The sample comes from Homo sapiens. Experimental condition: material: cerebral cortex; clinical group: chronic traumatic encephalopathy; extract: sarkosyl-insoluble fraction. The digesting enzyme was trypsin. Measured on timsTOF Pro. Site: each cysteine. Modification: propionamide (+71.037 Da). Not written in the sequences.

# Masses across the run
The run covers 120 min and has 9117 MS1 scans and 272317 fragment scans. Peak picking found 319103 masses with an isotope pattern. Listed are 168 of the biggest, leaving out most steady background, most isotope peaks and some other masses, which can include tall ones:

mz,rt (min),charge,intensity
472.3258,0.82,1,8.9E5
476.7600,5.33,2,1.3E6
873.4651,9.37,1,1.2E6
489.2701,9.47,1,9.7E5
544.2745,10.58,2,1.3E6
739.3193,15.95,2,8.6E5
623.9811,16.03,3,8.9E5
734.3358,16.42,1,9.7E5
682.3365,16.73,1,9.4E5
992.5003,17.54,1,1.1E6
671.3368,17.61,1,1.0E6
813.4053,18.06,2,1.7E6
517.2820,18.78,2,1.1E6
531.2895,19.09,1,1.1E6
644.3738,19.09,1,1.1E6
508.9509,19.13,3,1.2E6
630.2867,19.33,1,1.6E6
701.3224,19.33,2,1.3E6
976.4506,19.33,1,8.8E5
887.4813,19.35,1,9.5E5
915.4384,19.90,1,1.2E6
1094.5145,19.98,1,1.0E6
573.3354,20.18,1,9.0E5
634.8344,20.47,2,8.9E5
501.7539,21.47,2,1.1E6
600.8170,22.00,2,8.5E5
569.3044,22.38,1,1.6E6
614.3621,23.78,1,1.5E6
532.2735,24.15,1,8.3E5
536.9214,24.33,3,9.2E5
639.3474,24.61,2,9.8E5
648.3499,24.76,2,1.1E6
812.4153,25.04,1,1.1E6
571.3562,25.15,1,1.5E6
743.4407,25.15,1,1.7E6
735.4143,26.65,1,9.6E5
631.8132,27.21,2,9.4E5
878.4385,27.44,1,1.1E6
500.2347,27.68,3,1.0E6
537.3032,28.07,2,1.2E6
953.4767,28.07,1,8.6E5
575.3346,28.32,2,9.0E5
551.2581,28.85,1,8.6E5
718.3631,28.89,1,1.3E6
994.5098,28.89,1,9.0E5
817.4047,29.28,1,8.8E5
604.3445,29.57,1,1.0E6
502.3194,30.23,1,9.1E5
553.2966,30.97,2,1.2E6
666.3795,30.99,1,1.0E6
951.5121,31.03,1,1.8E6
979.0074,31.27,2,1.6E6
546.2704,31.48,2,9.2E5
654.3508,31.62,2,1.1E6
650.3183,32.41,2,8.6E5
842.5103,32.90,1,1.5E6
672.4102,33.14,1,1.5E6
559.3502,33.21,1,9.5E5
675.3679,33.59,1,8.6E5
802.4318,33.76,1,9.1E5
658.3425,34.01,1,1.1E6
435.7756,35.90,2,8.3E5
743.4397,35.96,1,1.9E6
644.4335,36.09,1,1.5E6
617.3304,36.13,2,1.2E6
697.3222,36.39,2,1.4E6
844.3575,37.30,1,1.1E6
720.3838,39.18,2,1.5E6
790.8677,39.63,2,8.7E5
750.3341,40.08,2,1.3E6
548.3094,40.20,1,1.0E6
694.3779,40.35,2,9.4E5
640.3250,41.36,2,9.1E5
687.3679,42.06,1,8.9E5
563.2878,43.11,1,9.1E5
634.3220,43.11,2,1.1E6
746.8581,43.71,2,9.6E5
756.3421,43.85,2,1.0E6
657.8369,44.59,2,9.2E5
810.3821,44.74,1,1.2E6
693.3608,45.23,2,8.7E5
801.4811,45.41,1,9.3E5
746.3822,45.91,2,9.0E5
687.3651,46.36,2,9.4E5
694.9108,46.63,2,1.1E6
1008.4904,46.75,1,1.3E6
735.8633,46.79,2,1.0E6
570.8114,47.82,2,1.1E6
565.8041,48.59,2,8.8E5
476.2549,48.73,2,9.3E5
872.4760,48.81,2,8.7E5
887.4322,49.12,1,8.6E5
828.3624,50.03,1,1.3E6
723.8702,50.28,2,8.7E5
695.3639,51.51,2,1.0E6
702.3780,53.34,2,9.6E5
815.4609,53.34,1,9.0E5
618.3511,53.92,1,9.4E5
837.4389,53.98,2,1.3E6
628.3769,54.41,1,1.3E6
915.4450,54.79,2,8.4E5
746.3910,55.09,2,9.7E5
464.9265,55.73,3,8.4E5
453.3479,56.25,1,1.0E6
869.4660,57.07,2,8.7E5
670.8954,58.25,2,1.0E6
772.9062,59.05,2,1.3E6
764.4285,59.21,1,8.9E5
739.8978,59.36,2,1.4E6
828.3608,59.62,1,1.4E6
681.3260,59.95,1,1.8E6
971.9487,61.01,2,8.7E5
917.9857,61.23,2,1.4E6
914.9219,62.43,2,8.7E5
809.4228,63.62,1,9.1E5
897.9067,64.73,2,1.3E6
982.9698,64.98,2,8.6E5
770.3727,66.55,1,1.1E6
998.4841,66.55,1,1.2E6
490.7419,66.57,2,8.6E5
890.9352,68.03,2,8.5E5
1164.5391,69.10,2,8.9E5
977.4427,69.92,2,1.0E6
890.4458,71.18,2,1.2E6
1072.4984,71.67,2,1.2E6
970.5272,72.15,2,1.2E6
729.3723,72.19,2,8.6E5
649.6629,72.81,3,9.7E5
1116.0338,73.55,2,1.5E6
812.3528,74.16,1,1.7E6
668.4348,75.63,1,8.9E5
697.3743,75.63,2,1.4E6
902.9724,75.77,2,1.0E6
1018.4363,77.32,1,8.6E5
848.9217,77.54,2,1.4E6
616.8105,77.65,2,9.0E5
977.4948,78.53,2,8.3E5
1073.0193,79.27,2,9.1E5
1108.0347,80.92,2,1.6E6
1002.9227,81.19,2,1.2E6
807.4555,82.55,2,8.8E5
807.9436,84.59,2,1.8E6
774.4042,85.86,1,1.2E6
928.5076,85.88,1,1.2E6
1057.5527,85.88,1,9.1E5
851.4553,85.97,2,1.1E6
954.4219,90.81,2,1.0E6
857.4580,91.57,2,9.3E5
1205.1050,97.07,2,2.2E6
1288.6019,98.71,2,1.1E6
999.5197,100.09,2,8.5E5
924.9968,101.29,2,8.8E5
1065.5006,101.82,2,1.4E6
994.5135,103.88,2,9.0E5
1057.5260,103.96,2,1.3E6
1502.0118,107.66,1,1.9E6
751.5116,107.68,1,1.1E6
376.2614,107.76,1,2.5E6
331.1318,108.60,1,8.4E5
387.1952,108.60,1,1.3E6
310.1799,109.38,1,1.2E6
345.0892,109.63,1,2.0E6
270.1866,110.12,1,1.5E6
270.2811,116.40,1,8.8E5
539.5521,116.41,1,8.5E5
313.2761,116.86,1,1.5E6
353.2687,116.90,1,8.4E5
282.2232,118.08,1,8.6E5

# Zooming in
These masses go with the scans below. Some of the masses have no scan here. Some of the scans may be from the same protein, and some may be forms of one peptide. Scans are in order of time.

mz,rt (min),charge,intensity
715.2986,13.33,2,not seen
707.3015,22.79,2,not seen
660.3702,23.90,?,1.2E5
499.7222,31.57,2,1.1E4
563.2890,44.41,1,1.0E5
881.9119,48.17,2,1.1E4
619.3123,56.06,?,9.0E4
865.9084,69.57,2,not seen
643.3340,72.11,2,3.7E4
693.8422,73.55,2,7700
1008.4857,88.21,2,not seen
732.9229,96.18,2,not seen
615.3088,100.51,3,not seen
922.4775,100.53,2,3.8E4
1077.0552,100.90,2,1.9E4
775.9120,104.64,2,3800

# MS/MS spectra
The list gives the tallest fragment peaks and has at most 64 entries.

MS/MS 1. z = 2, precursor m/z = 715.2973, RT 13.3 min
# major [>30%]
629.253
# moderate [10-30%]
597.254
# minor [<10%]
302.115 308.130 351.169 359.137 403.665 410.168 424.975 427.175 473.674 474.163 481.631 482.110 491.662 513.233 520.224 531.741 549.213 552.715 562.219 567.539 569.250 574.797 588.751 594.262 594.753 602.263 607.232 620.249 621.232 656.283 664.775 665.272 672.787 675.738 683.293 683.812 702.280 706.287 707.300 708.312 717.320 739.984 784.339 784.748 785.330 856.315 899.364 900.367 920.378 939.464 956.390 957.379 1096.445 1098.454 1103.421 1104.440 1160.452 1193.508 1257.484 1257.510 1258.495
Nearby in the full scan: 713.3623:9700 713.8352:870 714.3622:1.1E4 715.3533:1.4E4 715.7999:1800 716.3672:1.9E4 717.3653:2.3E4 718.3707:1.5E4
Peak assignments: {"y11(2+)": 629.253, "y11-64(2+)": 597.254, "y8": 956.390, "y6": 784.339, "y5": 656.283, "parent-18(2+)": 706.287, "PGM(ox)GD internal": 474.163, "y4": 569.250, "y10": 1160.452, "y10-64": 1096.445, "y11-18(2+)": 620.249, "PGM(ox) internal": 302.115, "y11": 1257.510, "parent-64(2+)": 683.293, "y9": 1103.421, "b10-18": 900.367, "y7": 899.364, "PGM(ox)G internal": 359.137, "y12(2+)": 664.775, "y11-64": 1193.508}
Call: TAPGM(ox)GDQSGCYR
Est. probability: 99%

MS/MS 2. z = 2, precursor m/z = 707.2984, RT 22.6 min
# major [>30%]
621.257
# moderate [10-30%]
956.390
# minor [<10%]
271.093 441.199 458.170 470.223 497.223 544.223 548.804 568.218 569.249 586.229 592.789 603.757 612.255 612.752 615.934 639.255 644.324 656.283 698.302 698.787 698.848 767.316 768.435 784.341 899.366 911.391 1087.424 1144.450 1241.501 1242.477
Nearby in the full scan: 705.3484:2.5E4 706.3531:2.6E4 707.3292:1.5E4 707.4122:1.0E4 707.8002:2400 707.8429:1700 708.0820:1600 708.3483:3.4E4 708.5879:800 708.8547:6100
Against scan 1, this peptide measures about 16.00 Da lighter. Recurring here: scan 1's y4, y5, y6, y7 and y8. Shifted by that mass, divided by the ion's charge: that scan's y9 to 1087.424, y10 to 1144.450, y11 to 1241.501, y11(2+) to 621.257.
Peak assignments: {"y11(2+)": 621.257, "y8": 956.390, "y6": 784.341, "y10": 1144.450, "y11": 1241.501, "PGMGD internal": 458.170, "y4": 569.249, "y5": 656.283, "y9": 1087.424, "y7": 899.366, "PGMGDQ internal": 586.229, "y6-17": 767.316, "parent-18(2+)": 698.302, "y9(2+)": 544.223, "y5-17": 639.255, "parent-17(2+)": 698.787, "b6-18": 497.223}
Call: TAPGMGDQSGCYR
Est. probability: 99%

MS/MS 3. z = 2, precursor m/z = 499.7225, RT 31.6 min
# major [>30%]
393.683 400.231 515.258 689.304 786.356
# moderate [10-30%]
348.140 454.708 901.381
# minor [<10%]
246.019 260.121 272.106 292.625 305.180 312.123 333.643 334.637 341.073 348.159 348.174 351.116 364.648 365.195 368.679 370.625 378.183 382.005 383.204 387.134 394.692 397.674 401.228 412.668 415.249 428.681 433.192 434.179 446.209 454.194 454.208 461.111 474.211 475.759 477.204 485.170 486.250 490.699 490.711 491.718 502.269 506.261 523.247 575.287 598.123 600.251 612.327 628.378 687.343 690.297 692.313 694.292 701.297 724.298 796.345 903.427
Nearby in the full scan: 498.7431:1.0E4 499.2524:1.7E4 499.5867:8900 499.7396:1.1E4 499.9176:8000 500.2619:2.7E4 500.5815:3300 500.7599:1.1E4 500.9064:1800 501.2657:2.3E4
Peak assignments: {"y6": 786.356, "y3": 400.231, "y6(2+)": 393.683, "y5": 689.304, "y4": 515.258, "y7": 901.381, "DPC internal": 387.134, "PC internal": 272.106, "y3-17": 383.204}
Call: PDPCDPQR
Est. probability: 99%

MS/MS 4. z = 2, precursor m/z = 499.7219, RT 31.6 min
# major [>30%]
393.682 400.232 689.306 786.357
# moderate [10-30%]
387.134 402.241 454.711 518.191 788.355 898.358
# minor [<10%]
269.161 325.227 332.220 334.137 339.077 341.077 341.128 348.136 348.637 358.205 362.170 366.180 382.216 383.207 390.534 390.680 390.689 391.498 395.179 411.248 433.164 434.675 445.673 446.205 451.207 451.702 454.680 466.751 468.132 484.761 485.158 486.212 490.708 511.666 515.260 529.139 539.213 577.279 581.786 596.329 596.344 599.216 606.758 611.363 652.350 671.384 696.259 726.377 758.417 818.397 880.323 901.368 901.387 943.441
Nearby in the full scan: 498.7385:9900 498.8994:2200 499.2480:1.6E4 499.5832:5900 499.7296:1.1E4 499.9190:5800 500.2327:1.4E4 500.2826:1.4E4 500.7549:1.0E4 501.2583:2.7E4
The same precursor as scan 3 and at about the same time. The peaks in common include that scan's y3, y4, y5, y6, y6(2+) and y7.
Peak assignments: {"y6": 786.357, "y5": 689.306, "y3": 400.232, "y6(2+)": 393.682, "DPC internal": 387.134, "y3-17": 383.207, "b5": 599.216, "y4": 515.260, "y7": 901.387}
Call: PDPCDPQR
Est. probability: 99%

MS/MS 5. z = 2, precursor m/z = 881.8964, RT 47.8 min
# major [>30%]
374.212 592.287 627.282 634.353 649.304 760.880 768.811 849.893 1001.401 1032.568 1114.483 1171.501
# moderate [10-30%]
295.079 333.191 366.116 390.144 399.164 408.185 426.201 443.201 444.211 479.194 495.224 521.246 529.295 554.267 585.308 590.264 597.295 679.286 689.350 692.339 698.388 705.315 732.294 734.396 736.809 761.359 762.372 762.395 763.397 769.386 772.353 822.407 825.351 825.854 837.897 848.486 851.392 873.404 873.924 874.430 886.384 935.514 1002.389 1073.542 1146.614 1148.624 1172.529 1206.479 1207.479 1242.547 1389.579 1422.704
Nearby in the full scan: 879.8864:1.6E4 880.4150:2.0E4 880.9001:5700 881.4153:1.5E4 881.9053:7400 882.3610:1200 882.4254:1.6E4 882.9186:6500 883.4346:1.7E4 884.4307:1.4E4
Peak assignments: {"y13(2+)": 768.811, "y8": 1001.401, "y10": 1171.501, "parent-64(2+)": 849.893, "y9": 1114.483, "b5": 592.287, "b3": 374.212, "b6": 649.304, "y11": 1242.547, "b7": 762.395, "y5": 597.295, "y12": 1389.579, "b6-64": 585.308, "y3": 333.191, "y7": 886.384, "y14(2+) iso1": 825.854, "y13-64(2+)": 736.809, "b4": 521.246, "b7-64": 698.388, "a7": 734.396, "y14(2+)": 825.351, "M(ox)M(ox)A internal": 366.116}
Call: LLM(ox)M(ox)AGIDDCYTSAR
Est. probability: 99%
Likely interfering peptide: EVNTCNPSTITGTLSR [z=2] - b4 444.211, y6 634.353, y8 848.486, y9 935.514, y10 1032.568, y11 1146.614

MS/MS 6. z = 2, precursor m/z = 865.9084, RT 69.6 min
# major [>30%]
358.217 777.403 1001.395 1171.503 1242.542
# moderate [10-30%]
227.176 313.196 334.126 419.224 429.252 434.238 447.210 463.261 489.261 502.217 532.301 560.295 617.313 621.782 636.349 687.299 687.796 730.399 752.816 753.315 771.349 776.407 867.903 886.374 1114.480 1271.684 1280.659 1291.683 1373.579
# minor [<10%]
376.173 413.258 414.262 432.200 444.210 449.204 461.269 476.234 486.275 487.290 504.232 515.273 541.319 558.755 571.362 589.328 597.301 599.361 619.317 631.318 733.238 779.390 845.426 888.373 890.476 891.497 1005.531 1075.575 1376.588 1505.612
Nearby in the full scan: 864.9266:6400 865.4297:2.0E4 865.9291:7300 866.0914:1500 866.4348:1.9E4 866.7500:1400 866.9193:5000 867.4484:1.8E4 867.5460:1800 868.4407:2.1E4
Against scan 5, this peptide measures about 31.98 Da lighter. Recurring here: scan 5's y5, y7, y8, y9, y10 and y11. Shifted by that mass, divided by the ion's charge: that scan's b4 to 489.261, b6 to 617.313, y13(2+) to 752.816.
Peak assignments: {"y10": 1171.503, "y8": 1001.395, "y11": 1242.542, "b3": 358.217, "y12": 1373.579, "y6": 771.349, "y9": 1114.480, "LMMA internal": 447.210, "b5": 560.295, "y7": 886.374, "y11(2+)": 621.782, "b2": 227.176, "y12(2+) iso1": 687.796, "y13(2+) iso1": 753.315, "y13(2+)": 752.816, "y4": 434.238, "b7": 730.399, "b6": 617.313, "y12(2+)": 687.299, "b4": 489.261, "a5": 532.301, "MMA internal": 334.126, "y5": 597.301, "LMM internal": 376.173, "b8": 845.426}
Call: LLMMAGIDDCYTSAR
Est. probability: 99%

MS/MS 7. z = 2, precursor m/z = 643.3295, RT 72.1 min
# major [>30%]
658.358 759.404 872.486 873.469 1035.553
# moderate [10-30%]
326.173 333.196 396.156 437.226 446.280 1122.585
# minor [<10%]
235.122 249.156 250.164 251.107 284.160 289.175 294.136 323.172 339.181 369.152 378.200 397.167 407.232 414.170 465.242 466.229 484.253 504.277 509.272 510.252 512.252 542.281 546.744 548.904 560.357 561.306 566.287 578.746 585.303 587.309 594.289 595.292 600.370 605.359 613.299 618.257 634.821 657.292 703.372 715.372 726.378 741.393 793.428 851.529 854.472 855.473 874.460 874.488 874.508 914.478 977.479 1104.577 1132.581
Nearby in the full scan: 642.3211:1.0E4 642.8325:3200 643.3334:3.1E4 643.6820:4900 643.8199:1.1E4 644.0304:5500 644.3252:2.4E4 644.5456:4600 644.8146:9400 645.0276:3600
Peak assignments: {"y6": 759.404, "y5": 658.358, "y8": 1035.553, "y7": 872.486, "y9": 1122.585, "b3-18": 396.156, "y2": 333.196, "y3": 446.280, "PDL internal": 326.173, "y4": 561.306, "y7-17": 855.473, "y6-18": 741.393, "y7-18": 854.472, "y8-18(2+)": 509.272, "PDLW internal": 512.252, "b3": 414.170, "b2": 251.107, "parent-17(2+)": 634.821, "y9-18": 1104.577}
Call: YSYLTPDLWK
Est. probability: 99%

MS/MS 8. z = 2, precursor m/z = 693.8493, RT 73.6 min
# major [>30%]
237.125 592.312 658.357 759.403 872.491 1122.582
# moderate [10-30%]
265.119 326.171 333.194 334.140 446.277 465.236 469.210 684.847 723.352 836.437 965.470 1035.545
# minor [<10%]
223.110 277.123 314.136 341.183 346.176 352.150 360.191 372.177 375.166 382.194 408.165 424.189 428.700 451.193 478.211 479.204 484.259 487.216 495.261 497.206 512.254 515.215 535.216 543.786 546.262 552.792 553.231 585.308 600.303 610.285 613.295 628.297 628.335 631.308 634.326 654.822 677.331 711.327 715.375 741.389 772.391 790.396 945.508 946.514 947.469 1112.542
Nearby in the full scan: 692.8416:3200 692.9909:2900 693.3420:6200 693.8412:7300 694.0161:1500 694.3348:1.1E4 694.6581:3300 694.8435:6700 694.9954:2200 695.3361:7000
Relative to scan 7, the neutral mass is about 101.04 Da heavier. Recurring here: scan 7's y2, y3, y5, y6, y7, y8 and y9. Shifted by that mass: scan 7's b2 to 352.150 (b3 here), b3 to 515.215 (b4 here).
Peak assignments: {"y5": 658.357, "y6": 759.403, "y9": 1122.582, "y7": 872.491, "a2": 237.125, "y8": 1035.545, "b2": 265.119, "y3": 446.277, "b3-18": 334.140, "y2": 333.194, "PDL internal": 326.171, "parent-18(2+)": 684.847, "SYLT internal": 465.236, "b4-18": 497.206, "TPD internal": 314.136, "b3": 352.150, "b5-18": 610.285, "y9-18(2+)": 552.792, "a5": 600.303, "b4": 515.215, "b5": 628.297, "PDLW internal": 512.254, "a4": 487.216, "b6-18": 711.327, "y6-18": 741.389, "y10-18(2+)": 634.326}
Call: TYSYLTPDLWK
Est. probability: 99%
Likely interfering peptide: EFFEIMPNYAK [z=2] - b3 424.189, y4 495.261, b4 553.231, y5 592.312, y6 723.352, y7 836.437, y9 1112.542

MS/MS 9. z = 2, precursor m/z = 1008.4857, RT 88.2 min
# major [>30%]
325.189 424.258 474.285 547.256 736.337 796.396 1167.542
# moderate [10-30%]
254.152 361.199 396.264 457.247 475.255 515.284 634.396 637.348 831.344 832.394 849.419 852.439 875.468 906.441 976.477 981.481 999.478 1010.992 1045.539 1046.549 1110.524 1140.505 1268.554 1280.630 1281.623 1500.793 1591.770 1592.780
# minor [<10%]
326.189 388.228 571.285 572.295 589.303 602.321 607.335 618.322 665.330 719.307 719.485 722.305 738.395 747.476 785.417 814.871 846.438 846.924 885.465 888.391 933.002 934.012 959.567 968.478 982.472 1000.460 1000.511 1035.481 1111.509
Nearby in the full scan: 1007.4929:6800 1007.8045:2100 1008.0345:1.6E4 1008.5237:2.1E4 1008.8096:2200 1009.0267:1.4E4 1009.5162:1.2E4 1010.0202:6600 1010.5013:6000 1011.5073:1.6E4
Peak assignments: {"y8-17(2+)": 547.256, "b6": 736.337, "y9": 1167.542, "y3": 474.285, "y2": 361.199, "y4": 637.348, "y6": 852.439, "y7": 981.481, "b7": 849.419, "b8": 906.441, "b7-17": 832.394, "y10 iso1": 1281.623, "parent-18(2+)": 999.478, "y8": 1110.524, "y10": 1280.630, "y5": 738.395, "b9": 1035.481, "b6-17": 719.307}
Call: (fo)-VLYSNMLGEENTYLWR
Est. probability: 80%
Close rivals: VLYS(fo)NMLGEENTYLWR, probability 5%

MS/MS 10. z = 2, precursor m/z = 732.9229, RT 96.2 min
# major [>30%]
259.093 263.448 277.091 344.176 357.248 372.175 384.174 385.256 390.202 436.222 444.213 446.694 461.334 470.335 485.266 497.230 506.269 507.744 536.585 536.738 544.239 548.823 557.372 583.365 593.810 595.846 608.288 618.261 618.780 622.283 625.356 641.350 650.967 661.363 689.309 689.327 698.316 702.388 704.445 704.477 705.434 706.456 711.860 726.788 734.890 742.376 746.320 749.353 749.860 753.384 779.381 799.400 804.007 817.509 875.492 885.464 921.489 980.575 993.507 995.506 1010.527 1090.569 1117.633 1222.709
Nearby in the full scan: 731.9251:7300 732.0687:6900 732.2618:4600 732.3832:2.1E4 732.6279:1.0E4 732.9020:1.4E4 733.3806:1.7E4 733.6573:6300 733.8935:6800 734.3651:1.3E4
Peak assignments: {"y8": 980.575, "b3": 372.175, "y10": 1222.709, "y5": 557.372, "y6": 704.445, "y7": 817.509, "y4": 470.335, "b4": 485.266, "y3": 357.248, "b8": 995.506, "a3": 344.176, "b9-18": 1090.569}
Call: LEEIYLFSLPIK
Est. probability: 99%

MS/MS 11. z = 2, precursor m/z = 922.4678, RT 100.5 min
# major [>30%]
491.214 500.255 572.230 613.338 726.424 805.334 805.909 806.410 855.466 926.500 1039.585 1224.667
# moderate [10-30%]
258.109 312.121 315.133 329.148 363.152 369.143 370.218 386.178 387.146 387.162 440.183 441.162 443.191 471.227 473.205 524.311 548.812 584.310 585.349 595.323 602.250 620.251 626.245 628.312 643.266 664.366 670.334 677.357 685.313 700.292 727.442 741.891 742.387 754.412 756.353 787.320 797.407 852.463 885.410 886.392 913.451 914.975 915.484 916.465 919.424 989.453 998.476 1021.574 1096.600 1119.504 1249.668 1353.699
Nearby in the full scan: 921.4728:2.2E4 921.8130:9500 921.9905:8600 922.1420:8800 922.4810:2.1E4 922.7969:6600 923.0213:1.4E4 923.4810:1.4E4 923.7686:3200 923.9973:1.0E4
Peak assignments: {"b10": 1039.585, "b9": 926.500, "b7": 726.424, "b8": 855.466, "b6": 613.338, "b12": 1224.667, "b5": 500.255, "y8": 805.334, "y5": 491.214, "b13": 1353.699, "y6": 620.251, "b11": 1096.600, "parent-18(2+)": 913.451, "GQEQ internal": 443.191, "y4": 363.152, "QE internal": 258.109, "y8-18": 787.320, "y10": 989.453, "y5-18": 473.205, "b10-18": 1021.574, "b6-18": 595.323, "QEA internal": 329.148, "y6-18": 602.250}
Call: TPMGLLLEALGQEQEAGS
Est. probability: 99%

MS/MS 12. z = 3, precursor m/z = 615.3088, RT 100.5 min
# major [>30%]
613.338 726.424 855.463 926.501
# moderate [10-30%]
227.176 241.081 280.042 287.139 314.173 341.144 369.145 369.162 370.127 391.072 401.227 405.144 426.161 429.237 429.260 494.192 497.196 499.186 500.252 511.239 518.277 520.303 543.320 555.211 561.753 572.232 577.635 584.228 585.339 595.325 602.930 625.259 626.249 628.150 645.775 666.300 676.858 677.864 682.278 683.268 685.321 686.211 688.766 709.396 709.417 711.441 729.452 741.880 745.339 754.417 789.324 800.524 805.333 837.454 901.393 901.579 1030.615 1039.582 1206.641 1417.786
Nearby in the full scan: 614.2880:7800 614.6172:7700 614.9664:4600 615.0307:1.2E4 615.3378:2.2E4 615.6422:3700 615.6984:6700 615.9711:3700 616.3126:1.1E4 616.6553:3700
Same neutral mass as scan 11, at another charge and at about the same time. Shared peaks include scan 11's b5, b6, b7, b8, b9, b10 and y8.
Peak assignments: {"b8": 855.463, "b9": 926.501, "b7": 726.424, "b6": 613.338, "b6-18": 595.325, "b10": 1039.582, "b5": 500.252, "a6": 585.339, "b8-18": 837.454, "LEA internal": 314.173, "y9-17": 901.393, "y8": 805.333, "b12-18": 1206.641, "b4-18": 369.162}
Call: TPMGLLLEALGQEQEAGS
Est. probability: 90%

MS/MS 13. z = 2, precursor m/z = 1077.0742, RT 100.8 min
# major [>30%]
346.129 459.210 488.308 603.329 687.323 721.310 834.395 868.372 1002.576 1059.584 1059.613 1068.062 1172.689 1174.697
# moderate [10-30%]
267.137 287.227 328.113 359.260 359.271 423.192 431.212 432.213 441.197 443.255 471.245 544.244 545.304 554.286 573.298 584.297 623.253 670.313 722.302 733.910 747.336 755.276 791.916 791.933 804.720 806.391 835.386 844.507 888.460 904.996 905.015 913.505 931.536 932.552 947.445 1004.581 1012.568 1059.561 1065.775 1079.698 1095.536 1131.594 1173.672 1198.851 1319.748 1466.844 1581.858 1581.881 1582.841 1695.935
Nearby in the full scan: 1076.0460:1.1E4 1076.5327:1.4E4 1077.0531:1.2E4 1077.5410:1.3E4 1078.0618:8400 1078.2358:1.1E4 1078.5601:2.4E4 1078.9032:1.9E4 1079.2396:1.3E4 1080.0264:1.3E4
Peak assignments: {"y10": 1059.613, "b7": 834.395, "b4": 459.210, "parent-18(2+)": 1068.062, "b6": 687.323, "b3": 346.129, "y9": 1002.576, "y5": 603.329, "y4": 488.308, "y11": 1172.689, "y12": 1319.748, "y8": 931.536, "b4-18": 441.197, "y13(2+)": 733.910, "a7": 806.391, "y13": 1466.844, "a4": 431.212, "y18(2+)": 1012.568, "y3": 359.260, "b3-18": 328.113, "b5-18": 554.286, "y7": 844.507, "y14": 1581.858, "EIID internal": 471.245}
Call: ESEIIDFFLGASLKDEVLK
Est. probability: 99%

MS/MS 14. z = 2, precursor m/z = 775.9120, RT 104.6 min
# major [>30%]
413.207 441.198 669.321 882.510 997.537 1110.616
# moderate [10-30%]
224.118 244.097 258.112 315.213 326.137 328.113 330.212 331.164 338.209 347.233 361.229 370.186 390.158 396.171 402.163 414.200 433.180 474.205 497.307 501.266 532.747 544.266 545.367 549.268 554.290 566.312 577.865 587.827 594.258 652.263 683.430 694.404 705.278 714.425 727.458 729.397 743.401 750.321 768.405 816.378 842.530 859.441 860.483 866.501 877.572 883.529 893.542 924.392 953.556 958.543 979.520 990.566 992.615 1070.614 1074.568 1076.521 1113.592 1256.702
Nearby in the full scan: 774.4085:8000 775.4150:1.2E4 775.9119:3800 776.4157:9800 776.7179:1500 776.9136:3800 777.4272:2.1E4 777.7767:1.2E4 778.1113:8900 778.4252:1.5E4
Peak assignments: {"y9": 997.537, "b4": 441.198, "y10": 1110.616, "y8": 882.510, "a4": 413.207, "b6": 669.321, "b3": 328.113, "b7": 816.378, "b5": 554.290, "b9": 1076.521, "y9-18": 979.520, "y3": 347.233}
Call: (pyro)-ESEIIDFFLGASLK
Est. probability: 75%

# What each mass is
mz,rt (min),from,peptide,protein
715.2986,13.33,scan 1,TAPGM(ox)GDQSGCYR,RBM4 (or a close relative)
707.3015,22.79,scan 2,TAPGMGDQSGCYR,RBM4 (or a close relative)
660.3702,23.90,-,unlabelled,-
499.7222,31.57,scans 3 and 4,PDPCDPQR,PRAF2
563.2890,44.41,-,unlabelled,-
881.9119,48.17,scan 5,LLM(ox)M(ox)AGIDDCYTSAR,RPS2
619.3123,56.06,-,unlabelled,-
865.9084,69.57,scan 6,LLMMAGIDDCYTSAR,RPS2
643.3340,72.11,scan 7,YSYLTPDLWK,RPS2
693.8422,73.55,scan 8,TYSYLTPDLWK,RPS2
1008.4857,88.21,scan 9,(fo)-VLYSNMLGEENTYLWR (site uncertain),SLC25A3
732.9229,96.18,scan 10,LEEIYLFSLPIK,RPS2
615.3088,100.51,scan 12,TPMGLLLEALGQEQEAGS,PRAF2
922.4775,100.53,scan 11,TPMGLLLEALGQEQEAGS,PRAF2
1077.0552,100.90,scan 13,ESEIIDFFLGASLKDEVLK,RPS2
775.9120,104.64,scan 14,(pyro)-ESEIIDFFLGASLK (uncertain),"RPS2, if the peptide is right"

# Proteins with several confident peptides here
- Scans 3, 4, 11 and 12: 2 peptides of PRA1 family protein 2 (PRAF2, O60831). These scans cover residues 25-32 and 161-178 of its 178 residues.
- Scans 5, 6, 7, 8, 10 and 13: 5 peptides of Small ribosomal subunit protein uS5 (RPS2, P15880). These scans cover residues 78-108, 213-227 and 247-257 of its 293 residues. Scan 14 may belong here too.